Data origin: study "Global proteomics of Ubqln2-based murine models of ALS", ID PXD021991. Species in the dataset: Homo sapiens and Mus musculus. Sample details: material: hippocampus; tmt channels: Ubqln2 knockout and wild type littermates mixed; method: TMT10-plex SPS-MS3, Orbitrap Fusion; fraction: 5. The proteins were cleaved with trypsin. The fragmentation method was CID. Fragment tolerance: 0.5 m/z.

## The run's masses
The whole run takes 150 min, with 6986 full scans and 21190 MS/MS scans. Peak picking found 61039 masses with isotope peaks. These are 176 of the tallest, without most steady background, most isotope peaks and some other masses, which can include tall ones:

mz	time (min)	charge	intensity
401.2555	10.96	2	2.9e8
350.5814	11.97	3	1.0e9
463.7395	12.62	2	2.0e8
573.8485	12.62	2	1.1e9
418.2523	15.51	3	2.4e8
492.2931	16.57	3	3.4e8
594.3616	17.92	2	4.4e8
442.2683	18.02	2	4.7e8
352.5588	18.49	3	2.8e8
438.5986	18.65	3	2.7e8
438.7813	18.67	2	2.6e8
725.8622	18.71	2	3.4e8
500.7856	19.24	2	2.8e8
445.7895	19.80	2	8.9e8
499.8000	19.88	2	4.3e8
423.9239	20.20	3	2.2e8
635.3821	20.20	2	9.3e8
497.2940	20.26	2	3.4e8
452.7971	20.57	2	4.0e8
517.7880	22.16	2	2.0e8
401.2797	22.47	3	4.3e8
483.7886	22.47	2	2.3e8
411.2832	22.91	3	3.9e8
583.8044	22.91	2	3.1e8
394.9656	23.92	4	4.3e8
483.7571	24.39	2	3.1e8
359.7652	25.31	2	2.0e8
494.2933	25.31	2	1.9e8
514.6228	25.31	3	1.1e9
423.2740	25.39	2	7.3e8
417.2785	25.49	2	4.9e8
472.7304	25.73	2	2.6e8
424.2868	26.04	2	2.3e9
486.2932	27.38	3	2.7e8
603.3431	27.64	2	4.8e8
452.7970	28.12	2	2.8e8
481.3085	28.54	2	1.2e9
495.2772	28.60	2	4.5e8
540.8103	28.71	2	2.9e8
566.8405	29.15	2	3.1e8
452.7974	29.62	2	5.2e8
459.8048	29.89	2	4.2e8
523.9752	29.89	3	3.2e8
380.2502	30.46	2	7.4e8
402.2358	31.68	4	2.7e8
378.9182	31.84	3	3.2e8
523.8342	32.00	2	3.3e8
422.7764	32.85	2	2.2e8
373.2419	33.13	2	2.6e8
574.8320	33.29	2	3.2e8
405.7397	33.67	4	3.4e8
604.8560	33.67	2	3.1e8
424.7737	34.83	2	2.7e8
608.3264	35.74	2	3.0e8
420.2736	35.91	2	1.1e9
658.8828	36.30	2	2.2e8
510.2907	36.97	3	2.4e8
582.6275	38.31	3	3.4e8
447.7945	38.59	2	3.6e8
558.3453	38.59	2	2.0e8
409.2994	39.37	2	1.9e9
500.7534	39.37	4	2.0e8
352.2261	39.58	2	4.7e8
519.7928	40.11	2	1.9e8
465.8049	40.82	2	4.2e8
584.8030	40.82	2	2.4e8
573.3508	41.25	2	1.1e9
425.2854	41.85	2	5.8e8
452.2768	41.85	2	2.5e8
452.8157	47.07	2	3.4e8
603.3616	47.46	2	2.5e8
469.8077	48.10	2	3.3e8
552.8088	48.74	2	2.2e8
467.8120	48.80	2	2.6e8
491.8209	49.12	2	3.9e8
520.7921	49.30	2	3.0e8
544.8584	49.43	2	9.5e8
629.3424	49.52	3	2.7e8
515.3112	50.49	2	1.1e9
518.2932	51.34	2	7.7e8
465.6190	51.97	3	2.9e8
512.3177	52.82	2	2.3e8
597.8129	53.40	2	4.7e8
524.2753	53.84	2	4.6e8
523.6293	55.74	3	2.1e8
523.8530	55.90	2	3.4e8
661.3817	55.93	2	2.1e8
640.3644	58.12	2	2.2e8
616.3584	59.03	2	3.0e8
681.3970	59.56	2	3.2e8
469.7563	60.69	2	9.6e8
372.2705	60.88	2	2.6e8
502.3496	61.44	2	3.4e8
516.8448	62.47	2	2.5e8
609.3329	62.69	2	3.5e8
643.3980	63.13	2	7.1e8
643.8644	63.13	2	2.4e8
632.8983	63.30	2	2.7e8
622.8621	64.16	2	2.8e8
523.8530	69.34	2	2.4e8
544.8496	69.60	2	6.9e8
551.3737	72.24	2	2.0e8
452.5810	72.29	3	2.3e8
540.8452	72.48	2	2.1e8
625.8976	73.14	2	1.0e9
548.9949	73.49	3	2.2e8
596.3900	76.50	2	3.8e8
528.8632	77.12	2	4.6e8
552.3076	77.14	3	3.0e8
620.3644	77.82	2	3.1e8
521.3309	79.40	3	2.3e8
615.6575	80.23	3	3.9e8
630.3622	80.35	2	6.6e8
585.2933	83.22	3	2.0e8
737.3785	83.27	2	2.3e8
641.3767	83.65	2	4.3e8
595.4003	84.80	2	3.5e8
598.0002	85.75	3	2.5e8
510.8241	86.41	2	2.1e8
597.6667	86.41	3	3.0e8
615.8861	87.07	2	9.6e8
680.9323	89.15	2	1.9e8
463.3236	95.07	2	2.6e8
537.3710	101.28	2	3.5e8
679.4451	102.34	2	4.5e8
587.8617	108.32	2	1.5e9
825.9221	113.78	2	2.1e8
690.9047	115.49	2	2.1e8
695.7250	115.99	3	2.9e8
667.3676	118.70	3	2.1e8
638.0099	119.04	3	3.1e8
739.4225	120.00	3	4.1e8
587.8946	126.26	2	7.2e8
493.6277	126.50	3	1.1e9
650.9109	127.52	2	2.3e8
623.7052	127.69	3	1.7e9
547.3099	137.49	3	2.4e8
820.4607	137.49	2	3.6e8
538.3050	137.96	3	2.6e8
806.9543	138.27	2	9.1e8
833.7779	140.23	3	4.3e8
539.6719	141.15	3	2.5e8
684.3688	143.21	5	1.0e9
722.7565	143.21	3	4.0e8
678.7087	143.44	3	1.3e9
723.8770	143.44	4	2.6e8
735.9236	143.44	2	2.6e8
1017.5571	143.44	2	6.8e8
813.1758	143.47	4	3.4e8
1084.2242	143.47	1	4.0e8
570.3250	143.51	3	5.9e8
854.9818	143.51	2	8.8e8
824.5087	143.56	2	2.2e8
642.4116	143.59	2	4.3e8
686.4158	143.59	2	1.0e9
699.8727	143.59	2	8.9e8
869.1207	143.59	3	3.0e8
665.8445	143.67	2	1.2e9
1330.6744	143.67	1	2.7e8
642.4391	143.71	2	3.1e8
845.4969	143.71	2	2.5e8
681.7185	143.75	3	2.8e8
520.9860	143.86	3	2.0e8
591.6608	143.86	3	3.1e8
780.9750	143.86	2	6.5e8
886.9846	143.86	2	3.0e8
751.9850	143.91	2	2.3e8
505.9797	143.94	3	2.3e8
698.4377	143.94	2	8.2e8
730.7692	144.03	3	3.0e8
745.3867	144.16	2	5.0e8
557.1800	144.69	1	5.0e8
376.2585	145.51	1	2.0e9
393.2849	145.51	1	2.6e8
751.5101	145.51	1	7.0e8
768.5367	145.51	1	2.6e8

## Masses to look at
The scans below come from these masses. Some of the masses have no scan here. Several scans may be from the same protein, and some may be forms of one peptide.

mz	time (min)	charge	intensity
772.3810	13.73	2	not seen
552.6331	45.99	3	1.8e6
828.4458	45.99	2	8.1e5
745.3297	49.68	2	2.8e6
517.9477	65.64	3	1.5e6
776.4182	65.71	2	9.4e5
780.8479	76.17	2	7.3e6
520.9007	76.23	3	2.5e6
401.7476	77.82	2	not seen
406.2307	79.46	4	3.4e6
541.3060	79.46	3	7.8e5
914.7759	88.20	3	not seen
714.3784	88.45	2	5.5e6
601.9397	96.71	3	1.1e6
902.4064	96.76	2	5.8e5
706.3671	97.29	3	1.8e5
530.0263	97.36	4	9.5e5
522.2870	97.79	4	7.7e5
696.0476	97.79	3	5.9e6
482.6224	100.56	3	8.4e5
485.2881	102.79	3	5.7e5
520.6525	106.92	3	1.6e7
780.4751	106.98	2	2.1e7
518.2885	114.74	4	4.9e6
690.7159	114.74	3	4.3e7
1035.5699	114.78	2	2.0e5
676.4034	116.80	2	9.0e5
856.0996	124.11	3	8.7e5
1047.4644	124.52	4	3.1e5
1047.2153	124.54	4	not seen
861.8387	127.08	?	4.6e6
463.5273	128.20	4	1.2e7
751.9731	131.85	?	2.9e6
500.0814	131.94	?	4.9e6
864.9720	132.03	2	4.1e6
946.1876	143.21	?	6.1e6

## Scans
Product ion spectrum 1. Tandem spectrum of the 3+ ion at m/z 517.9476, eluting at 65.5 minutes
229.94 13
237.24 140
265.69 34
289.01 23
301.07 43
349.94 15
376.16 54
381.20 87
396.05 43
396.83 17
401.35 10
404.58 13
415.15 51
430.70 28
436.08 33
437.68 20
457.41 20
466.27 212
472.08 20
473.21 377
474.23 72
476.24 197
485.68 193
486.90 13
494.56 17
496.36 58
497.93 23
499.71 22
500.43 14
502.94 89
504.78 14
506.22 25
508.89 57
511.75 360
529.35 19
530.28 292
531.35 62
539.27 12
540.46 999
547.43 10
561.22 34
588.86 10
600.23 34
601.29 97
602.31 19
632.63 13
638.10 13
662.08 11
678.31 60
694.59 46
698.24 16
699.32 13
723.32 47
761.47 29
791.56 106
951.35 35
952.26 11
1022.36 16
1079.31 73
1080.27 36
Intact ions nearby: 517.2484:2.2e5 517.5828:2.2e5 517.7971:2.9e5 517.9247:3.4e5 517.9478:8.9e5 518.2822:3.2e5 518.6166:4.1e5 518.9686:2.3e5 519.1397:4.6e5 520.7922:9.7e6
Interpreted peaks:
- 237.24: y2++
- 265.69: y3++
- 301.07: y4++
- 376.16: y1
- 381.20: y5++
- 396.05: b5++
- 473.21: y2
- 474.23: y2 isotope
- 476.24: b6++
- 502.94: b7-H2O++ or y7++
- 511.75: b7++
- 530.28: y3
- 540.46: b8++
- 601.29: y4
- 602.31: y4 isotope
- 678.31: b4
- 761.47: y5
- 951.35: b6
- 952.26: b6 isotope
- 1022.36: b7
- 1079.31: b8
- 1080.27: b8 isotope
Top candidate: [+229.1629]-ESTMIC[+57.0215]AGPK[+229.1629]
Confidence: 99%

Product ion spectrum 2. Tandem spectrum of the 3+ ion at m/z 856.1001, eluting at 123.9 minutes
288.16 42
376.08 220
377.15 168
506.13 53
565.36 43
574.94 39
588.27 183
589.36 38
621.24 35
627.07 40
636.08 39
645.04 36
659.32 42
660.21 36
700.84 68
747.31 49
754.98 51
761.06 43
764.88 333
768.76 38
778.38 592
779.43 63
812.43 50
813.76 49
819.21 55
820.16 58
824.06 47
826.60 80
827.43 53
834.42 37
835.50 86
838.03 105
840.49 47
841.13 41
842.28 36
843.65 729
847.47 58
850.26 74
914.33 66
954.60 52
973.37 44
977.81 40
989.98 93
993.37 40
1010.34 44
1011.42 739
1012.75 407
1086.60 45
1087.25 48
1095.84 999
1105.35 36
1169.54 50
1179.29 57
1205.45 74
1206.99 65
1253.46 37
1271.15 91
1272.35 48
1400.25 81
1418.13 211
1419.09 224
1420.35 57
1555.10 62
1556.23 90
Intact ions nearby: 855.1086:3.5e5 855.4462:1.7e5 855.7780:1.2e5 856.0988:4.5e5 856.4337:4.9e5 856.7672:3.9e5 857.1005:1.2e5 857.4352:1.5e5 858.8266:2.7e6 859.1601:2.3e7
Interpreted peaks:
- 376.08: y1
- 574.94: y9++
- 588.27: y3
- 589.36: y3 isotope
- 621.24: b3
- 659.32: y4
- 700.84: b11-H2O++
- 747.31: b5-H2O
- 778.38: b12++ or y13++
- 826.60: b13++ or y6-NH3
- 834.42: b6-H2O
- 843.65: y6
- 850.26: parent-H2O+++
- 914.33: y7
- 954.60: b16++
- 973.37: y17++
- 989.98: b17++
- 1011.42: y8
- 1095.84: b19++ or y19++
- 1253.46: b10-H2O
Top candidate: [+229.1629]-FPFGSSC[+57.0215]TGTFHPAPSAPDK[+229.1629]
Confidence: 99%

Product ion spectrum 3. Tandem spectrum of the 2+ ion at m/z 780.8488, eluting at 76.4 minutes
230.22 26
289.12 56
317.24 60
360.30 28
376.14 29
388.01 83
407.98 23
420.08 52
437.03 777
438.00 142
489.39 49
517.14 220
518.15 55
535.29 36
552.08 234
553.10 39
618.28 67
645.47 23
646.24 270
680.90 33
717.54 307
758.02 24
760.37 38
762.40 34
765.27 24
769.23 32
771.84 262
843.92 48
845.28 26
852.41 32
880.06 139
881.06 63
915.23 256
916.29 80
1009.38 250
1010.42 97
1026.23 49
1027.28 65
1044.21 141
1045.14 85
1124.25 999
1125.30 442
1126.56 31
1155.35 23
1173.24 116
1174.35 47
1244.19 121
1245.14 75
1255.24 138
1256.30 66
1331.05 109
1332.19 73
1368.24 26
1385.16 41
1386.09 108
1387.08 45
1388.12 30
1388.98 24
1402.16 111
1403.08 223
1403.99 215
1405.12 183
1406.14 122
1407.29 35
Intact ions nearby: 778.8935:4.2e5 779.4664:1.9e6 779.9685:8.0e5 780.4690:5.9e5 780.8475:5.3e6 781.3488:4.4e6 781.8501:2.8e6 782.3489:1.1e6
Interpreted peaks:
- 289.12: a1
- 388.01: b2
- 420.08: y3-NH3
- 437.03: y3
- 438.00: y3 isotope
- 517.14: b3
- 518.15: b3 isotope
- 552.08: y4
- 553.10: y4 isotope
- 618.28: a4
- 646.24: b4
- 771.84: parent-H2O++
- 880.06: b6
- 881.06: b6 isotope
- 915.23: y7
- 916.29: y7 isotope
- 1009.38: b7
- 1010.42: b7 isotope
- 1026.23: y8-H2O
- 1027.28: y8-NH3
- 1044.21: y8
- 1045.14: y8 isotope
- 1124.25: b8
- 1125.30: b8 isotope
- 1155.35: y9-H2O
- 1173.24: y9
- 1174.35: y9 isotope
- 1244.19: y10
- 1245.14: y10 isotope
- 1255.24: b9
- 1256.30: b9 isotope
Top candidate: [+229.1629]-SAEEAYEDMMR
Confidence: 99%

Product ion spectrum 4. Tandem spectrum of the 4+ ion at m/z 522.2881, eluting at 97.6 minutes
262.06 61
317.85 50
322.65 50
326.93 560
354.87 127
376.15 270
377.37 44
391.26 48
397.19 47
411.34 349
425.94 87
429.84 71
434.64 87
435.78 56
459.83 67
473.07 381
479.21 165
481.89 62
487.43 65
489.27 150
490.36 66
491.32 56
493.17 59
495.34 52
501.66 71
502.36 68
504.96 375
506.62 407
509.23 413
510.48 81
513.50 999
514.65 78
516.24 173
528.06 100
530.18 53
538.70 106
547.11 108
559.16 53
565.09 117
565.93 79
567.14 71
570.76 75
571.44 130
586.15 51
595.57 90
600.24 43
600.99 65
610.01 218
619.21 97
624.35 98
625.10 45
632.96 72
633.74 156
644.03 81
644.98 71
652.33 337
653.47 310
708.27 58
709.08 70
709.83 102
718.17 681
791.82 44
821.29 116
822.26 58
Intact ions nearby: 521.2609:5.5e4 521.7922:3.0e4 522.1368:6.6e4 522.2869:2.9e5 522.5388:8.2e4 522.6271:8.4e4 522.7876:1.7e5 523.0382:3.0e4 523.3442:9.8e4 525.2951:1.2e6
Interpreted peaks:
- 354.87: b4++
- 376.15: y1
- 411.34: b5++
- 434.64: y5++
- 504.96: y2
- 509.23: b7++
- 610.01: b9++
- 624.35: y9-H2O++
- 633.74: y9++
- 652.33: y3
- 708.27: b4
- 718.17: b11++
- 821.29: b5
- 822.26: b5 isotope
Top candidate: [+229.1629]-DHLLIPVSNSEM[+15.9949]EK[+229.1629]
Confidence: 99%

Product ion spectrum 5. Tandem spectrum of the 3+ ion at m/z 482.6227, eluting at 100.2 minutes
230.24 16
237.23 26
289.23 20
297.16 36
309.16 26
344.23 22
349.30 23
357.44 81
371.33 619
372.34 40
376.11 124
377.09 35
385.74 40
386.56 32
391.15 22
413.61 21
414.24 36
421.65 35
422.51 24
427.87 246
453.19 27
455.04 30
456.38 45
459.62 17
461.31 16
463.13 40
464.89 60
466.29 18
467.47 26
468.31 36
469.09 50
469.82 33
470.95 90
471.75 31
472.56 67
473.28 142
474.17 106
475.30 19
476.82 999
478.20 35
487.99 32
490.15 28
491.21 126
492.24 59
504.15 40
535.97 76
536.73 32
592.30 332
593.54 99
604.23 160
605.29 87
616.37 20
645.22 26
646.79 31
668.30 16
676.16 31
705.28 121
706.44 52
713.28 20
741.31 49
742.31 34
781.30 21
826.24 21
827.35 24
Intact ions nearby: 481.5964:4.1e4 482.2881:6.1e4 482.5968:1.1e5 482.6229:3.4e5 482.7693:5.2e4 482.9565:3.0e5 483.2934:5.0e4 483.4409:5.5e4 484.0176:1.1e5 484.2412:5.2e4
Interpreted peaks:
- 371.33: b4++
- 376.11: y1
- 377.09: y1 isotope
- 421.65: y5++
- 427.87: b5++
- 473.28: y2-H2O or b2-H2O
- 476.82: parent-H2O+++
- 491.21: y2 or b2
- 592.30: y3
- 604.23: b3
- 705.28: y4
- 706.44: y4 isotope
- 741.31: b4
Top candidate: [+229.1629]-NFLHLTDK[+229.1629]
Confidence: 99%

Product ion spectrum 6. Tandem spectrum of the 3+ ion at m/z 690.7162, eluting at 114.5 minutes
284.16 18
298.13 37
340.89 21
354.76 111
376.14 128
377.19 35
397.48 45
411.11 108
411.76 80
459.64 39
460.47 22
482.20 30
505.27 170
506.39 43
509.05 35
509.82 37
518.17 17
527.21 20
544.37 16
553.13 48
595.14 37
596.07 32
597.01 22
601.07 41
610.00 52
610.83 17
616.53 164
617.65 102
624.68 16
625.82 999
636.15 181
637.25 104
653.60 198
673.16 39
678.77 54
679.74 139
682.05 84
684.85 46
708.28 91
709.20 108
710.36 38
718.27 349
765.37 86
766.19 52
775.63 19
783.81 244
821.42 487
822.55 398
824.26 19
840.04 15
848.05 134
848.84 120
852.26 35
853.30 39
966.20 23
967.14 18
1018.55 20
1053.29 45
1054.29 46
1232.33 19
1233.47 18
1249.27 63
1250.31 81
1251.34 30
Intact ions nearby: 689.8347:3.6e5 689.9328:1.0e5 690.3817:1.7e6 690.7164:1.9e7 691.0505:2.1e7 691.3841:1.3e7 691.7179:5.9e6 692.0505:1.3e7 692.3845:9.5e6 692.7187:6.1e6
Against scan 4, this peptide measures about 16.00 Da lighter. Recurring here: that scan's b4, b4++, b5, b5++, b9++, b11++, y1 and y2. Shifted by that mass: scan 4's y3 to 636.15.
Interpreted peaks:
- 298.13: b3++
- 354.76: b4++
- 376.14: y1
- 377.19: y1 isotope
- 411.11: b5++
- 459.64: b6++
- 482.20: b2
- 505.27: y2
- 506.39: y2 isotope
- 527.21: y7++
- 595.14: b3
- 610.00: b9++
- 616.53: y9-H2O++ or y9-NH3++
- 636.15: y3
- 653.60: b10++
- 682.05: y10++
- 684.85: parent-H2O+++
- 708.28: b4
- 709.20: b11-H2O++ or b11-NH3++
- 718.27: b11++
- 765.37: y4
- 766.19: y4 isotope
- 783.81: b12++
- 821.42: b5
- 848.05: b13++
- 852.26: y5
- 966.20: y6
- 967.14: y6 isotope
- 1053.29: y7
Top candidate: [+229.1629]-DHLLIPVSNSEMEK[+229.1629]
Confidence: 99%

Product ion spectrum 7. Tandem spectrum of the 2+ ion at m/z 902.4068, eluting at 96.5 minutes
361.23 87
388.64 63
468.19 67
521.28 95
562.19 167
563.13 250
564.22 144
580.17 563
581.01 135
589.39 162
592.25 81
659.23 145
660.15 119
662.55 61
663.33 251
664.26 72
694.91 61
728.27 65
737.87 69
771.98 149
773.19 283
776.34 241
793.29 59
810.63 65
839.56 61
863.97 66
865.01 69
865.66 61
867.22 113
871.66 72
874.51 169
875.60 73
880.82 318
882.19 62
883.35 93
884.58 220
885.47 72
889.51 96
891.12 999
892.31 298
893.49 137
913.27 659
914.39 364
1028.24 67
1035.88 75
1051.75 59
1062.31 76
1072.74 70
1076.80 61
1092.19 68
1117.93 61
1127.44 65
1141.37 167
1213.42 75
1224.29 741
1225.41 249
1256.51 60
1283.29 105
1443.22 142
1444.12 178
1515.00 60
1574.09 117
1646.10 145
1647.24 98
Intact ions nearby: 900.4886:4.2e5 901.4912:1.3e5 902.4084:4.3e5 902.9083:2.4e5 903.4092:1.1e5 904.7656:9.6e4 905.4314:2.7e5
Interpreted peaks:
- 361.23: b1
- 521.28: b2
- 562.19: y5-H2O or y10-H2O++
- 563.13: y5-NH3
- 580.17: y5
- 581.01: y5 isotope
- 592.25: b3
- 663.33: b4
- 664.26: b4 isotope
- 776.34: b5
- 891.12: b6
- 892.31: b6 isotope
- 913.27: y8
- 914.39: y8 isotope
- 1028.24: y9
- 1141.37: y10
- 1224.29: b9
- 1225.41: b9 isotope
- 1283.29: y12
Top candidate: [+229.1629]-MC[+57.0215]AALN[+0.9840]SMDQYGGR
Confidence: 99%

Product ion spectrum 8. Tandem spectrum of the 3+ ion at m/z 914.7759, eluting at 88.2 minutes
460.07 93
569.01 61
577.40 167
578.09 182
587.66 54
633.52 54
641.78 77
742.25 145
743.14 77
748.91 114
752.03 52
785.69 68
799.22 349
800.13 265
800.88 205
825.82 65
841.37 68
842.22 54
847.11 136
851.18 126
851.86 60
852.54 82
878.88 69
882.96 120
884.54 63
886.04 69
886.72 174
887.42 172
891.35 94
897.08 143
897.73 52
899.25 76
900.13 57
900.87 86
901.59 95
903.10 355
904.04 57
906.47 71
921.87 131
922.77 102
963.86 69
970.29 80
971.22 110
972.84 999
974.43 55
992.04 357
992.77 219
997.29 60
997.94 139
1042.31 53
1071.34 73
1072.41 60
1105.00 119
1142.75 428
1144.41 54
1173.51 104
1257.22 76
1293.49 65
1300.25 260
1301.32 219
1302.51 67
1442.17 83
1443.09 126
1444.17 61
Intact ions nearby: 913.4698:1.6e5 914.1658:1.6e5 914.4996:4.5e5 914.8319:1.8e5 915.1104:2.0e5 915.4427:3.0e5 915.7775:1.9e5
Interpreted peaks:
- 460.07: y5
- 742.25: y8
- 743.14: y8 isotope
- 799.22: y9
- 851.18: b15++
- 886.72: b16++
- 899.25: b7
- 921.87: b17++
- 970.29: b8
- 971.22: y11
- 972.84: b18++
- 992.04: b19-H2O++
- 1042.31: y12
- 1071.34: b9
- 1072.41: b9 isotope
- 1173.51: y13
Top candidate: [+229.1629]-VEEPGGTATTQPTAMAATGPQGPGTGE
Confidence: 90%

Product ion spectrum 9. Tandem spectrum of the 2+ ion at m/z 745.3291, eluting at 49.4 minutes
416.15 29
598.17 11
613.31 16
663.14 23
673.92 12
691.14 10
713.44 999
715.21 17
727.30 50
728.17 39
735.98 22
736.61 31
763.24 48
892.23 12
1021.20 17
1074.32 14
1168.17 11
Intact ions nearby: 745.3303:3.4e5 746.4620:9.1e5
Interpreted peaks:
- 416.15: b2
- 598.17: y4
- 727.30: y5
- 763.24: b5
- 892.23: b6
Top candidate: [+229.1629]-ADMTDEEFM[+15.9949]R
Confidence: 90%

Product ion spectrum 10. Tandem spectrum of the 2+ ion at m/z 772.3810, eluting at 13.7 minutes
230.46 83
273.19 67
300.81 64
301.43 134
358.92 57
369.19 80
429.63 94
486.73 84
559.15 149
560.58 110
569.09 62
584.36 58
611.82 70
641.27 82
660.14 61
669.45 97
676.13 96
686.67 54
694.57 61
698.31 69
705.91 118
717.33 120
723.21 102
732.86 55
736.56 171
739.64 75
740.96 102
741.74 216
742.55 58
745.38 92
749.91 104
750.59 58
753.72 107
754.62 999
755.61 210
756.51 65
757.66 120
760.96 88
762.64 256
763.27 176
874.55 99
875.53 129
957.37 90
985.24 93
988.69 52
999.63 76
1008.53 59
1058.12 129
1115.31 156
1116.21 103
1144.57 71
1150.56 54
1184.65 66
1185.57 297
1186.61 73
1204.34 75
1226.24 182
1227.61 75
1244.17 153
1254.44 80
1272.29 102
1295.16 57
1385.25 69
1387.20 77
Interpreted peaks:
- 273.19: a1
- 358.92: y3
- 559.15: y5
- 763.27: parent-H2O++
- 957.37: a8
- 985.24: b8
- 1058.12: y10
- 1115.31: y11
- 1116.21: y11 isotope
- 1185.57: b10
- 1186.61: b10 isotope
- 1254.44: b11-H2O
- 1272.29: b11
Top candidate: [+229.1629]-AQGPSGQ[+0.9840]EAESPR
Confidence: 90%

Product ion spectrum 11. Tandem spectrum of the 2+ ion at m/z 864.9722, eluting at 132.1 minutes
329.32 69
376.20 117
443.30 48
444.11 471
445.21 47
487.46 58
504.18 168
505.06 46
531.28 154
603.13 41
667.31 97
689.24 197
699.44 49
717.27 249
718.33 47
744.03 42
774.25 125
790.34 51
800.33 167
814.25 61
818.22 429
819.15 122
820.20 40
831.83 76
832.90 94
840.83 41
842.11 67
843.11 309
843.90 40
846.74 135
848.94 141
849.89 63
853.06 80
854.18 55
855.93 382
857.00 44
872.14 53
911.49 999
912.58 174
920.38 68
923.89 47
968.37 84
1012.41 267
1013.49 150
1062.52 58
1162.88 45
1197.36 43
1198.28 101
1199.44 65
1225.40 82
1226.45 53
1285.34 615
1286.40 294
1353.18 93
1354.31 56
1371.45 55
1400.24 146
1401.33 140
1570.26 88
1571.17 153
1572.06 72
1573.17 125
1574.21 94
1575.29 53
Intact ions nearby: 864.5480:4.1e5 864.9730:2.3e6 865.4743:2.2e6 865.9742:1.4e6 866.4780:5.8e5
Interpreted peaks:
- 329.32: b1
- 376.20: y1
- 444.11: b2
- 445.21: b2 isotope
- 504.18: y2
- 505.06: y2 isotope
- 531.28: b3
- 667.31: y3
- 689.24: a4
- 717.27: b4
- 718.33: b4 isotope
- 790.34: a5
- 800.33: b5-H2O
- 814.25: y4
- 818.22: b5
- 819.15: b5 isotope
- 855.93: parent-H2O++
- 911.49: y5
- 912.58: y5 isotope
- 1012.41: y6
- 1013.49: y6 isotope
- 1062.52: b7
- 1198.28: y7
- 1199.44: y7 isotope
- 1225.40: b8
- 1226.45: b8 isotope
- 1285.34: y8
- 1286.40: y8 isotope
Top candidate: [+229.1629]-VDSWTPFYQK[+229.1629]
Confidence: 99%

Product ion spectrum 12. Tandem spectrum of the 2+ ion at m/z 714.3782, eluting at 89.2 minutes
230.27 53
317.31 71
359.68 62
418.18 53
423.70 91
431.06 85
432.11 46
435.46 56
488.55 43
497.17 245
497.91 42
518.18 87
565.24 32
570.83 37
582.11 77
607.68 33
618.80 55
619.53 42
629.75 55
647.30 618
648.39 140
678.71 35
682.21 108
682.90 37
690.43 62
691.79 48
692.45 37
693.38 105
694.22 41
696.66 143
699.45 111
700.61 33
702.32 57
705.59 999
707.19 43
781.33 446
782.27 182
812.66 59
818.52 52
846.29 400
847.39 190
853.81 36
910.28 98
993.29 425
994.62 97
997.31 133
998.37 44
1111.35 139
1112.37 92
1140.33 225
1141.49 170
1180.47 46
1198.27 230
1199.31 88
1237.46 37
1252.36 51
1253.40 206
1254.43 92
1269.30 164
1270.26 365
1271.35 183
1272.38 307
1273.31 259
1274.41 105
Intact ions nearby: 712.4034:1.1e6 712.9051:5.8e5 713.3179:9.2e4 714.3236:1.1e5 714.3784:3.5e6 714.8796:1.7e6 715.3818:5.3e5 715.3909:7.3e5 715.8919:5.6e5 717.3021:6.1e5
Interpreted peaks:
- 431.06: b2
- 518.18: b3
- 582.11: y4
- 647.30: b4
- 648.39: b4 isotope
- 705.59: parent-H2O++
- 781.33: y6
- 782.27: y6 isotope
- 846.29: b6
- 847.39: b6 isotope
- 910.28: y7
- 993.29: b7
- 997.31: y8
- 998.37: y8 isotope
- 1111.35: y9
- 1112.37: y9 isotope
- 1140.33: b8
- 1141.49: b8 isotope
- 1253.40: b9
- 1254.43: b9 isotope
Top candidate: [+229.1629]-SNSEAQFFLR
Confidence: 99%

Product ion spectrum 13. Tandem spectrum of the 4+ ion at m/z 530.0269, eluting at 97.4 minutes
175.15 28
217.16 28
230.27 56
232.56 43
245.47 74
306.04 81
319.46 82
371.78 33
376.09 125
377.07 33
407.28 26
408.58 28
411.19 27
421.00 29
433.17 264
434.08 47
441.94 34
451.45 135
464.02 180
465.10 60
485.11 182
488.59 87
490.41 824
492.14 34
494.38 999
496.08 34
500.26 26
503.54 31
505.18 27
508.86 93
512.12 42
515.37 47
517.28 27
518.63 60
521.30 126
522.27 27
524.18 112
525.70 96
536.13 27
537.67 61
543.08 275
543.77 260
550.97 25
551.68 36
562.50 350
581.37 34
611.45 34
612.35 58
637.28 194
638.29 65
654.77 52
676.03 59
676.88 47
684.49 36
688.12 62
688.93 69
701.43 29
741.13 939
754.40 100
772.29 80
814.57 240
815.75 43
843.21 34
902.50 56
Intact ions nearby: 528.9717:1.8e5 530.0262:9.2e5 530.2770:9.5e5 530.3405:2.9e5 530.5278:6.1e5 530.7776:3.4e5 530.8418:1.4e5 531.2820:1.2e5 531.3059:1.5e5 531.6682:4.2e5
Interpreted peaks:
- 306.04: b3++
- 319.46: y4++
- 376.09: y1
- 377.07: y1 isotope
- 433.17: y2
- 434.08: y2 isotope
- 451.45: b9+++
- 464.02: b2 or b6++
- 490.41: y3
- 494.38: b10+++
- 525.70: parent-H2O++++
- 562.50: b12+++
- 612.35: b8++
- 637.28: y4
- 638.29: y4 isotope
- 741.13: b10++
- 814.57: b11++
Top candidate: [+229.1629]-PHFMALHC[+57.0215]QEFGGK[+229.1629]
Confidence: 99%

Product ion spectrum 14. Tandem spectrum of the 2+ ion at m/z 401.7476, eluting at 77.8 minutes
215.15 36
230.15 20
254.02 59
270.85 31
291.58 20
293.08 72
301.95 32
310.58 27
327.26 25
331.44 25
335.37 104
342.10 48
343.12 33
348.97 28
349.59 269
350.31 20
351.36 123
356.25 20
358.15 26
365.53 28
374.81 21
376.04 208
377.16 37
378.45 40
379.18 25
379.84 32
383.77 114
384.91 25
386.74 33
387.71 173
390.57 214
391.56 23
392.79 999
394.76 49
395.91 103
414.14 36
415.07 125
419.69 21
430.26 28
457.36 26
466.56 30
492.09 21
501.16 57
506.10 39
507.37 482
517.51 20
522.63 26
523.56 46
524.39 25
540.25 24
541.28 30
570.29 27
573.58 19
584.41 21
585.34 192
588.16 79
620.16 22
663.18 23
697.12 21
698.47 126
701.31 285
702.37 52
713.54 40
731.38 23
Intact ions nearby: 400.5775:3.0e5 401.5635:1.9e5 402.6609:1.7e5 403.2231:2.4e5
Interpreted peaks: none
Top candidate: no reliable match

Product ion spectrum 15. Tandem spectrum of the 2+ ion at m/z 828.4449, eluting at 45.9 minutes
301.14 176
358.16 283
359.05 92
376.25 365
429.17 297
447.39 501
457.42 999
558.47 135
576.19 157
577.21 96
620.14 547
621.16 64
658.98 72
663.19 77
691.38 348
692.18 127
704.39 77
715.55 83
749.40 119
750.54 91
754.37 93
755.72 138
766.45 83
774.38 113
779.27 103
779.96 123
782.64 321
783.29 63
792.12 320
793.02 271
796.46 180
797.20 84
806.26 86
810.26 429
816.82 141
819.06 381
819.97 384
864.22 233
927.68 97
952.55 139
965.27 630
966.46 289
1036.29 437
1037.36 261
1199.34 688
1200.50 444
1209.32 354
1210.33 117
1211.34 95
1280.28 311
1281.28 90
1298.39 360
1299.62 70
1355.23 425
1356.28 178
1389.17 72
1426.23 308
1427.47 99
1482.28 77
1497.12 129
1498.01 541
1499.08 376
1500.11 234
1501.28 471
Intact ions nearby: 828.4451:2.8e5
Interpreted peaks:
- 301.14: b1
- 358.16: b2 or y1-H2O
- 376.25: y1
- 429.17: a3 or y2-H2O
- 447.39: y2
- 576.19: y3
- 620.14: b4
- 621.16: b4 isotope
- 663.19: a5
- 691.38: b5
- 692.18: b5 isotope
- 704.39: y4
- 792.12: b6
- 819.06: parent-H2O++
- 864.22: y5
- 965.27: y6
- 966.46: y6 isotope
- 1036.29: y7
- 1037.36: y7 isotope
- 1199.34: y8
- 1200.50: y8 isotope
- 1209.32: b9
- 1210.33: b9 isotope
- 1280.28: b10
- 1281.28: b10 isotope
- 1298.39: y9
- 1355.23: y10
- 1356.28: y10 isotope
Top candidate: [+229.1629]-AGVYATC[+57.0215]QEAK[+229.1629]
Confidence: 99%

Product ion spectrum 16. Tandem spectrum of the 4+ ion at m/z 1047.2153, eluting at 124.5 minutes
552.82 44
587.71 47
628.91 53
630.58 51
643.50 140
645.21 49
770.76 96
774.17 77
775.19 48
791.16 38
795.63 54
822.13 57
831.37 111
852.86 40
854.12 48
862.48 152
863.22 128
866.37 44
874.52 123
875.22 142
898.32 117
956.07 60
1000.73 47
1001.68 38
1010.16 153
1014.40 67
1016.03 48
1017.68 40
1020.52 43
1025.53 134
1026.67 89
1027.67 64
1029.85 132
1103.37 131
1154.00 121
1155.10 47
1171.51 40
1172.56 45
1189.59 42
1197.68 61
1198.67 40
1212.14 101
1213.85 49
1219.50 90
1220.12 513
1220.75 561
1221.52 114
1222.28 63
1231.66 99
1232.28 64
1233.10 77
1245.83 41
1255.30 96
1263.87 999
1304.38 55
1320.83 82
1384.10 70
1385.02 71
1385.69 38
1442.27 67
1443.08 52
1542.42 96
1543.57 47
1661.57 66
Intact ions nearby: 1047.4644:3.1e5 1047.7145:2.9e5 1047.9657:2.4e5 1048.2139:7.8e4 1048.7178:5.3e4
Interpreted peaks:
- 770.76: y14++
- 862.48: y16++
- 874.52: b15++
- 898.32: y17++
- 1103.37: b9
- 1171.51: y21++
- 1172.56: b10-H2O
- 1220.12: y22++
- 1232.28: b21++
- 1263.87: y23++
- 1442.27: y26++
- 1542.42: y28++
Top candidate: [+229.1629]-AASGITNQMSIDELSPC[+57.0215]EEEAPSSPAEDEHNQNGNLD
Confidence: 90%

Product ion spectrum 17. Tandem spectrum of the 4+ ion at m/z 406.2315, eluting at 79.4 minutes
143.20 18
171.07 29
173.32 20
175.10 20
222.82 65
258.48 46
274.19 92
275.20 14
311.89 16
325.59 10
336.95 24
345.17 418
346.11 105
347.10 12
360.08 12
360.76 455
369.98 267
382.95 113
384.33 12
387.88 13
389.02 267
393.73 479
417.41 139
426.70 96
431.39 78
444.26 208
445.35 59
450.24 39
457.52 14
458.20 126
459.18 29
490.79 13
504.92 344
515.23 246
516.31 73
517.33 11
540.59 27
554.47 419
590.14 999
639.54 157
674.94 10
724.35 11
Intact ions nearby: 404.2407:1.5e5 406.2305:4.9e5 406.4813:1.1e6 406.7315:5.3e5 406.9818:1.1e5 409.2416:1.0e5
Interpreted peaks:
- 222.82: y4++
- 274.19: y2
- 345.17: y3
- 369.98: b7+++
- 389.02: y10+++
- 393.73: b8+++
- 426.70: b9+++
- 431.39: b5++
- 444.26: y4
- 445.35: y4 isotope
- 458.20: b2
- 459.18: b2 isotope
- 504.92: b6++
- 515.23: y5
- 516.31: y5 isotope
- 554.47: b7++
- 590.14: b8++
- 639.54: b9++
Top candidate: [+229.1629]-IDEHHFVAVAVR
Confidence: 99%

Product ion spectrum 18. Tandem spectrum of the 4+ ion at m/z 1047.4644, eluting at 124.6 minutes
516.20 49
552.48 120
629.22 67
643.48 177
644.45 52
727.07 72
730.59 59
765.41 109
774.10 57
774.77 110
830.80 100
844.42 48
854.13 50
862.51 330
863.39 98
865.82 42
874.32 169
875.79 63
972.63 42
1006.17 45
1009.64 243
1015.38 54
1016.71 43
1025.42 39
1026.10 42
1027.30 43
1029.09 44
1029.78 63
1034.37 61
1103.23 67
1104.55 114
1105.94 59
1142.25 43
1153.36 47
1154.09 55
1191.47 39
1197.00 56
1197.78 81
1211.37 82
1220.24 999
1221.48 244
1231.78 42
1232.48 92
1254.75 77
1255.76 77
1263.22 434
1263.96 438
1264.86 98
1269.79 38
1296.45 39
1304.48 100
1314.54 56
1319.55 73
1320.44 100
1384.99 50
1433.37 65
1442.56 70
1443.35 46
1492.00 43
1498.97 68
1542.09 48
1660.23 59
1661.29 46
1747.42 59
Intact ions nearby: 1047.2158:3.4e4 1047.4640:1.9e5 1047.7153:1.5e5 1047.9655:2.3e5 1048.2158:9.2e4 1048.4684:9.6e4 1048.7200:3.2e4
Interpreted peaks:
- 516.20: b4
- 552.48: b9++
- 629.22: b5
- 730.59: b6
- 844.42: b7
- 862.51: y16++
- 972.63: b8
- 1211.37: y22-H2O++ or y22-NH3++
- 1220.24: y22++
- 1232.48: b21++
- 1263.96: y23++
- 1320.44: y24++
- 1542.09: y28++
Top candidate: [+229.1629]-AASGITNQMSIDELSPC[+57.0215]EEEAPSSPAEDEHNQNGNLD as its M+1 isotope
Confidence: 70%
Competing matches: [+229.1629]-AASGITNQMSIDELSPC[+57.0215]EEEAPSSPAEDEHNQN[+0.9840]GNLD (10%)

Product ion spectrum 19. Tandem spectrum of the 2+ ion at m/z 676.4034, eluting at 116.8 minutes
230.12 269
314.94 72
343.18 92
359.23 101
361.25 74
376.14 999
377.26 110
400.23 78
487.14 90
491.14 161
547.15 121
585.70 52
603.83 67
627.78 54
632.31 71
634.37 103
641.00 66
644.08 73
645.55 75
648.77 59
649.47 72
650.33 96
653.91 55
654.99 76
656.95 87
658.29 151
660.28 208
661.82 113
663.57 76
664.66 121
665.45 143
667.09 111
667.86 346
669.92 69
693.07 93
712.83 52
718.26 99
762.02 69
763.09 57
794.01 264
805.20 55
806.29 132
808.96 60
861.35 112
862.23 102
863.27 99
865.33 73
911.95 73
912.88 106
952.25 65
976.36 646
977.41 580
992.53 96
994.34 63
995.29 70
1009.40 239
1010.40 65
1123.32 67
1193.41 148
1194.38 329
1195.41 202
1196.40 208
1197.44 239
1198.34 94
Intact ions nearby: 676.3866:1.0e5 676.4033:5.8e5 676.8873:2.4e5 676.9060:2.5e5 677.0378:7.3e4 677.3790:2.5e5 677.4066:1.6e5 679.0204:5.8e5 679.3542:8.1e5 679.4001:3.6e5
Interpreted peaks:
- 343.18: b1
- 376.14: y1
- 377.26: y1 isotope
- 400.23: b2
- 487.14: b3
- 491.14: y2
- 634.37: b4
- 667.09: parent-H2O++
- 718.26: y4
- 861.35: b6
- 865.33: y5
- 976.36: b7
- 1009.40: y7
- 1010.40: y7 isotope
Top candidate: [+229.1629]-LGSFNLDK[+229.1629]
Confidence: 98%

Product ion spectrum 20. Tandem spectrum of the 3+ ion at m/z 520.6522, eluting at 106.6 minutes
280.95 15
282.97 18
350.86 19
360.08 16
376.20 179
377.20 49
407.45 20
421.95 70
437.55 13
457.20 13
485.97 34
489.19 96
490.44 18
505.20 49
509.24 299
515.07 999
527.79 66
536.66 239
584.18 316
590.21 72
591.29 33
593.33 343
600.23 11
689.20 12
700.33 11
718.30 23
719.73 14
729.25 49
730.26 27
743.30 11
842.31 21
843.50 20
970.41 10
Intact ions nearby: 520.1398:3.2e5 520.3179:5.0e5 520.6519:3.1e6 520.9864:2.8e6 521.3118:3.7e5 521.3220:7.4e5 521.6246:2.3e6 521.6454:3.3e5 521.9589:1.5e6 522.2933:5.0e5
Interpreted peaks:
- 376.20: y1
- 377.20: y1 isotope
- 489.19: y2
- 536.66: b7++
- 584.18: b8-H2O++
- 590.21: y3
- 591.29: y3 isotope
- 593.33: b8++
- 600.23: b3
- 718.30: y4
- 729.25: b4
- 730.26: b4 isotope
- 842.31: b5
- 970.41: b6
Top candidate: [+229.1629]-ELQELQTIK[+229.1629]
Confidence: 99%

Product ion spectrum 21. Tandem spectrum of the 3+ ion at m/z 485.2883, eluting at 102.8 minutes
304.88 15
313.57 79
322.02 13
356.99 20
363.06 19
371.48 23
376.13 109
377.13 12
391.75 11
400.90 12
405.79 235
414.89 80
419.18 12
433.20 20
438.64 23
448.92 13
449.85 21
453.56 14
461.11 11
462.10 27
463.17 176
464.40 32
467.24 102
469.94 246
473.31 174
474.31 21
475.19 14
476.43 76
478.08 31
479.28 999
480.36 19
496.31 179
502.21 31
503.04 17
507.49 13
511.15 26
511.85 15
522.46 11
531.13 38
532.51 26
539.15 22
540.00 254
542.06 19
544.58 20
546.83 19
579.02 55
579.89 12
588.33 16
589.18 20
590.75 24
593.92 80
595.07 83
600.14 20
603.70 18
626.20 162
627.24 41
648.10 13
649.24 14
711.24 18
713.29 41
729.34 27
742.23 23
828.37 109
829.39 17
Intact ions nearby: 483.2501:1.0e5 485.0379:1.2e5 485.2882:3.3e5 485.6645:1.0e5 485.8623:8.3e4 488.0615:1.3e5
Interpreted peaks:
- 376.13: y1
- 377.13: y1 isotope
- 473.31: y2
- 474.31: y2 isotope
- 479.28: parent-H2O+++
- 496.31: a2
- 540.00: b8++
Top candidate: [+229.1629]-FM[+15.9949]TVSGLPK[+229.1629]
Confidence: 50%
Competing matches: [+229.1629]-FSMRNGK[+229.1629]R (5%)

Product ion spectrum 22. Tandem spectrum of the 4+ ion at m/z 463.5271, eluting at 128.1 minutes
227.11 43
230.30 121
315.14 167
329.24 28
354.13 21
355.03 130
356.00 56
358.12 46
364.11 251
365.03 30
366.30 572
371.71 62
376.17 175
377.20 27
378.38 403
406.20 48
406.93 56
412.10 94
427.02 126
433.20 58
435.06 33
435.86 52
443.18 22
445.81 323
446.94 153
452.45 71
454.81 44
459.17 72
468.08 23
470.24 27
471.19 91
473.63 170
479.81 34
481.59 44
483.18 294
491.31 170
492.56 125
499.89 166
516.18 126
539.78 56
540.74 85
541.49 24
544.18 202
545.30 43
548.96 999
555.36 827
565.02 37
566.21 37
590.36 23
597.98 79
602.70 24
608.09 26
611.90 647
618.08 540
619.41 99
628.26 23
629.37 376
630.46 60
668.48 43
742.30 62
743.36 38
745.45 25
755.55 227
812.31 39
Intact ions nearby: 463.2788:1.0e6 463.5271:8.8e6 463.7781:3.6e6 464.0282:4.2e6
Interpreted peaks: none
Top candidate: no confident match

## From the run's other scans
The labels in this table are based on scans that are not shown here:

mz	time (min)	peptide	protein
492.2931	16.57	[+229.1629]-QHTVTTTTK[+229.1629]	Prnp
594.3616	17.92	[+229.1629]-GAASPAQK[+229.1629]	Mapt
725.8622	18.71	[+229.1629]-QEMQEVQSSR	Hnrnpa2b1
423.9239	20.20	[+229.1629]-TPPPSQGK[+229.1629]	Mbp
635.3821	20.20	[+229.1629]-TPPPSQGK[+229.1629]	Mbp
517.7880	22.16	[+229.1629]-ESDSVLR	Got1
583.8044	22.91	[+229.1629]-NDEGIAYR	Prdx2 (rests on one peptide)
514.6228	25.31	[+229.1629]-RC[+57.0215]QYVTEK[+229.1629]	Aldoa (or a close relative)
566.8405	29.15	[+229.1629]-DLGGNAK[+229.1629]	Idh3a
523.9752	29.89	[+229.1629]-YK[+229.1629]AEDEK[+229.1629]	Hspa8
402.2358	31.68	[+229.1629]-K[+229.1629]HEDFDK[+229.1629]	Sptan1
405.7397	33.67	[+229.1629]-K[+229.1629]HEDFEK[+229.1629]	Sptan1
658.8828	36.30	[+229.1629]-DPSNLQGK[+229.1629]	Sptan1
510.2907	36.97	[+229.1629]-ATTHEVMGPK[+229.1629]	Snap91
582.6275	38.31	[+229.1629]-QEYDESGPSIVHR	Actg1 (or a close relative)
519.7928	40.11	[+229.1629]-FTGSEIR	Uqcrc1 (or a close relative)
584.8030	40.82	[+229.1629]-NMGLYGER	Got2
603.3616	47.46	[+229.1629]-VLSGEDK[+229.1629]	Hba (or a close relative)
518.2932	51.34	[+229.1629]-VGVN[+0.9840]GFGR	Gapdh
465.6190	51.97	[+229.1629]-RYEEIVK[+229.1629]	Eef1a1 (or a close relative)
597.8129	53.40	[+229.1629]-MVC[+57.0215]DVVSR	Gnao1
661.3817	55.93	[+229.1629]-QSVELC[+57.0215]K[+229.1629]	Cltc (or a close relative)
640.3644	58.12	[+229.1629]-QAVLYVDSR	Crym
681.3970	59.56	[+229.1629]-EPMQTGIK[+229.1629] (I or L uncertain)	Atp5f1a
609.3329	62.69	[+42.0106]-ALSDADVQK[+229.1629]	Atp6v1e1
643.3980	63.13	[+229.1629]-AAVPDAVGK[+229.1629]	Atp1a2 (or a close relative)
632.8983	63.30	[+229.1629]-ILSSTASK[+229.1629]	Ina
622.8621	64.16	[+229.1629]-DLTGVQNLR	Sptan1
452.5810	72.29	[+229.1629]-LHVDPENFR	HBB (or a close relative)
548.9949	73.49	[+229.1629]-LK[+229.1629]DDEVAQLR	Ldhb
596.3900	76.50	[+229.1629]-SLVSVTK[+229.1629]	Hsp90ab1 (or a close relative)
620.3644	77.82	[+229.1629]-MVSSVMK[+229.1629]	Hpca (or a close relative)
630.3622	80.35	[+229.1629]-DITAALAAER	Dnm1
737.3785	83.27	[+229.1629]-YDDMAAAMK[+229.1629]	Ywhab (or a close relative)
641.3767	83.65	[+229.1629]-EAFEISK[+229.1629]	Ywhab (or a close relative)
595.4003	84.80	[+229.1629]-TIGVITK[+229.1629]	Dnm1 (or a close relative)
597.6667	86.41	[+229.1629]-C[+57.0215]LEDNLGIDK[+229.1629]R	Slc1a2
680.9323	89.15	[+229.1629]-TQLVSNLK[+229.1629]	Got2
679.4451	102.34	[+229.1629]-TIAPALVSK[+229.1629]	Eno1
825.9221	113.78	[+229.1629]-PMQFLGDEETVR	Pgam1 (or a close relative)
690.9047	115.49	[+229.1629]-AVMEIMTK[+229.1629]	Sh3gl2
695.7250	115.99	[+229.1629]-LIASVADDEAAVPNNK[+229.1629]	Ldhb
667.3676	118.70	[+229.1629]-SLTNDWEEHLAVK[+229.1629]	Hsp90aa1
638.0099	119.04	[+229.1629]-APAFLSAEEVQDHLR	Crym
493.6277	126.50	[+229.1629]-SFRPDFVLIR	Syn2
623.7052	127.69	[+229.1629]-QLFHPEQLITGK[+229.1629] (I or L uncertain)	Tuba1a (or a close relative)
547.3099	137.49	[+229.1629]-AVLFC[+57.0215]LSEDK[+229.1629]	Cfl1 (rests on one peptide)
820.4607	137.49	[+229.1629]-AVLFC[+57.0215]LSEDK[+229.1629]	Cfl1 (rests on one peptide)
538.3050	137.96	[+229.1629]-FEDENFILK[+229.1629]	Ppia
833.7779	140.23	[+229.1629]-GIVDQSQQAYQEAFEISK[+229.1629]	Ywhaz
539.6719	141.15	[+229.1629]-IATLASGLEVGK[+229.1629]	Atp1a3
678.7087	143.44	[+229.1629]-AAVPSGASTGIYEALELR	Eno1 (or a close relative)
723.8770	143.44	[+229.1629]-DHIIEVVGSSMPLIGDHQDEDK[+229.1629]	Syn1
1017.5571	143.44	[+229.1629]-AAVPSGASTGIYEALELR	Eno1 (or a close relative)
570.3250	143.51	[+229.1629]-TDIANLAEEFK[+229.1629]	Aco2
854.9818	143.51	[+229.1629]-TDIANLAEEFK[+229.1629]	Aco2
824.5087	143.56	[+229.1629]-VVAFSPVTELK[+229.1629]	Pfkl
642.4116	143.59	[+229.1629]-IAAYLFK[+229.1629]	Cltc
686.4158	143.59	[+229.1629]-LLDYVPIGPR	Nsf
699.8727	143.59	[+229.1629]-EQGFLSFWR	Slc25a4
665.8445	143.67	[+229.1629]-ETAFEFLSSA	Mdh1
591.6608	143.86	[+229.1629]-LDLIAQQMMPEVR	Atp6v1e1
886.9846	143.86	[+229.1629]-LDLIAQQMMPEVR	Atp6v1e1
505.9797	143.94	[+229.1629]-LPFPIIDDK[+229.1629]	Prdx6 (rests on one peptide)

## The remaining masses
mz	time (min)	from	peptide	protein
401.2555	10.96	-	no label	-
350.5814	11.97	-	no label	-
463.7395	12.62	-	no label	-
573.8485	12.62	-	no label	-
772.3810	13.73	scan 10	[+229.1629]-AQGPSGQ[+0.9840]EAESPR	Bsn
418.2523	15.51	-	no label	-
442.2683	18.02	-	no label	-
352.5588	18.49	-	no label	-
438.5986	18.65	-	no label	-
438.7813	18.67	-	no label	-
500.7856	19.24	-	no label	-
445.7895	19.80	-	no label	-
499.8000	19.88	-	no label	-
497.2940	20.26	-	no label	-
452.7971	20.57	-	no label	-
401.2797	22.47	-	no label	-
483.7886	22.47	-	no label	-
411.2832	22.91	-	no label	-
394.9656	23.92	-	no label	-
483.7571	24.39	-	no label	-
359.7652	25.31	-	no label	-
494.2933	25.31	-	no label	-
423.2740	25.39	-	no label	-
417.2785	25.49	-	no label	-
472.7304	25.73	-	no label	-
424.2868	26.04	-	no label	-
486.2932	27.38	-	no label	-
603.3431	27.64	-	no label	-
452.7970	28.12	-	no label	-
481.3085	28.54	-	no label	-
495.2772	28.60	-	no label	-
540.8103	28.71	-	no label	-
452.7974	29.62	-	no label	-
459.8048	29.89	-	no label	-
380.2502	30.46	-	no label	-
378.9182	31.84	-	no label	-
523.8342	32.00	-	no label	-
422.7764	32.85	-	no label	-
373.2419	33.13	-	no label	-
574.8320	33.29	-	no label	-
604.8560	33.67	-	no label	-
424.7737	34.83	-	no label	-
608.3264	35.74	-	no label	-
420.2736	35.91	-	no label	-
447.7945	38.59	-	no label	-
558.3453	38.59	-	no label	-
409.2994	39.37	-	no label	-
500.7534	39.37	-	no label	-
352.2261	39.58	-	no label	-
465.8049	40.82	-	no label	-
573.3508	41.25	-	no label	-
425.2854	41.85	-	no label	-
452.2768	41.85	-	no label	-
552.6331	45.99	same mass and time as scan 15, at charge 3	[+229.1629]-AGVYATC[+57.0215]QEAK[+229.1629]	Ubr1
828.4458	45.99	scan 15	[+229.1629]-AGVYATC[+57.0215]QEAK[+229.1629]	Ubr1
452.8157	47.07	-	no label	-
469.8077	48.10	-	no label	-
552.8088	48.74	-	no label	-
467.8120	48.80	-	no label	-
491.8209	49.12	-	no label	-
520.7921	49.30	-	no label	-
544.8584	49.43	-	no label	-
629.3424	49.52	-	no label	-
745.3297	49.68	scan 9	[+229.1629]-ADMTDEEFM[+15.9949]R	Bsn
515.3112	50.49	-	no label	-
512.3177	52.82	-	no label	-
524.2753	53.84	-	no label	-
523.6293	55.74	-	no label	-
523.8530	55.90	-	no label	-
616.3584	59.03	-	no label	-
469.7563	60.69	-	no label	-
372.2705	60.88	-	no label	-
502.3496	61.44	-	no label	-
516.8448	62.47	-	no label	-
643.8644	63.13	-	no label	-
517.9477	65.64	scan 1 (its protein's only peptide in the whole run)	[+229.1629]-ESTMIC[+57.0215]AGPK[+229.1629]	Lrrtm4 (rests on one peptide)
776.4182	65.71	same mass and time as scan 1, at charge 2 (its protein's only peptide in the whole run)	[+229.1629]-ESTMIC[+57.0215]AGPK[+229.1629]	Lrrtm4 (rests on one peptide)
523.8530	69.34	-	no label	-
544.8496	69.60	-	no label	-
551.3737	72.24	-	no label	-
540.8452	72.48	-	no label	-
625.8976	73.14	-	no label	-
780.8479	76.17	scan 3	[+229.1629]-SAEEAYEDMMR	Bsn
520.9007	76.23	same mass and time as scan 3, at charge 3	[+229.1629]-SAEEAYEDMMR	Bsn
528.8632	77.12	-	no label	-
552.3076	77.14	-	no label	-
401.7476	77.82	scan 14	no label	-
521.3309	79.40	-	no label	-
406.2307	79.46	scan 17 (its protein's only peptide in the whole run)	[+229.1629]-IDEHHFVAVAVR	Aasdhppt (rests on one peptide)
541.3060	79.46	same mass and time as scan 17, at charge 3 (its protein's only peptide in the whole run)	[+229.1629]-IDEHHFVAVAVR	Aasdhppt (rests on one peptide)
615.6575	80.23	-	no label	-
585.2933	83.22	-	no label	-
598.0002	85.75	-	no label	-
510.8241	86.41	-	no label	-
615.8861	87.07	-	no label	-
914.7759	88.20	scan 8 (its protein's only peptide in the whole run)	[+229.1629]-VEEPGGTATTQPTAMAATGPQGPGTGE	Foxk1 (rests on one peptide)
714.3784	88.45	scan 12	[+229.1629]-SNSEAQFFLR	Cntnap1
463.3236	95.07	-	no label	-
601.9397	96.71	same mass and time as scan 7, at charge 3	[+229.1629]-MC[+57.0215]AALN[+0.9840]SMDQYGGR	Bsn
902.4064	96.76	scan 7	[+229.1629]-MC[+57.0215]AALN[+0.9840]SMDQYGGR	Bsn
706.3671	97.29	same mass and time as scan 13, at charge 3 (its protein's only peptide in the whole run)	[+229.1629]-PHFMALHC[+57.0215]QEFGGK[+229.1629]	Inpp5a (rests on one peptide)
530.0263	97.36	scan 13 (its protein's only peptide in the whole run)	[+229.1629]-PHFMALHC[+57.0215]QEFGGK[+229.1629]	Inpp5a (rests on one peptide)
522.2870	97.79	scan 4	[+229.1629]-DHLLIPVSNSEM[+15.9949]EK[+229.1629]	Ddah1
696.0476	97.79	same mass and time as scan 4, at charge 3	[+229.1629]-DHLLIPVSNSEM[+15.9949]EK[+229.1629]	Ddah1
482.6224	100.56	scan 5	[+229.1629]-NFLHLTDK[+229.1629]	Usp47
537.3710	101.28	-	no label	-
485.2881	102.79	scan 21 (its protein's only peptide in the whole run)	[+229.1629]-FM[+15.9949]TVSGLPK[+229.1629] (only a guess)	CXCL17, if the peptide is right (rests on one peptide)
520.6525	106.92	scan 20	[+229.1629]-ELQELQTIK[+229.1629]	Bsn
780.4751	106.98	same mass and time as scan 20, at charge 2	[+229.1629]-ELQELQTIK[+229.1629]	Bsn
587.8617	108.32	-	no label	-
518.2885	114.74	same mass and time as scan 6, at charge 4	[+229.1629]-DHLLIPVSNSEMEK[+229.1629]	Ddah1
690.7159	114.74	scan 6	[+229.1629]-DHLLIPVSNSEMEK[+229.1629]	Ddah1
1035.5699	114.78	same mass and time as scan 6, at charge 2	[+229.1629]-DHLLIPVSNSEMEK[+229.1629]	Ddah1
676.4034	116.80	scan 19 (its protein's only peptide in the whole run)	[+229.1629]-LGSFNLDK[+229.1629]	Xrcc4 (rests on one peptide)
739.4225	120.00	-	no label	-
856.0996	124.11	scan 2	[+229.1629]-FPFGSSC[+57.0215]TGTFHPAPSAPDK[+229.1629]	Bsn
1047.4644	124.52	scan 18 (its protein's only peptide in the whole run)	[+229.1629]-AASGITNQMSIDELSPC[+57.0215]EEEAPSSPAEDEHNQNGNLD as its M+1 isotope (uncertain)	Pde1b (rests on one peptide)
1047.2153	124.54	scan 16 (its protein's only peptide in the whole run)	[+229.1629]-AASGITNQMSIDELSPC[+57.0215]EEEAPSSPAEDEHNQNGNLD	Pde1b (rests on one peptide)
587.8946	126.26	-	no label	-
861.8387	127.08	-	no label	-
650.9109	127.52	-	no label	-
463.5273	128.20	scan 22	no label	-
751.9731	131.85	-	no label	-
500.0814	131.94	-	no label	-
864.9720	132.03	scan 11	[+229.1629]-VDSWTPFYQK[+229.1629]	Cntnap1
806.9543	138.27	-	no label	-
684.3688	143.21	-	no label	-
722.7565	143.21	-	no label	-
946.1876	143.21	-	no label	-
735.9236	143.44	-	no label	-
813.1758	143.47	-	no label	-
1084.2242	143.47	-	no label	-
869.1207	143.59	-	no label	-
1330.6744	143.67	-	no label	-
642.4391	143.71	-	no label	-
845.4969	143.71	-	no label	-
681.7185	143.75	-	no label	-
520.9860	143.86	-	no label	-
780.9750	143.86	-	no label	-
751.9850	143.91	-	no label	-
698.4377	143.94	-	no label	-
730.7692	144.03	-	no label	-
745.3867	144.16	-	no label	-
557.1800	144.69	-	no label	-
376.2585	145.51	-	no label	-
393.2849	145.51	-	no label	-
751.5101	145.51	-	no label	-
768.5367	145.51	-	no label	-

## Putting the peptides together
- Scans 2, 3, 7, 9, 10 and 20: 6 peptides of Protein bassoon (Bsn, O88737). These scans cover residues 111-123, 849-858, 1193-1203, 1912-1931, 2106-2119 and 2423-2431 of its 3942 residues.
- Scans 11 and 12: 2 peptides of Contactin-associated protein 1 (Cntnap1, O54991). These scans cover residues 109-118 and 766-775 of its 1385 residues.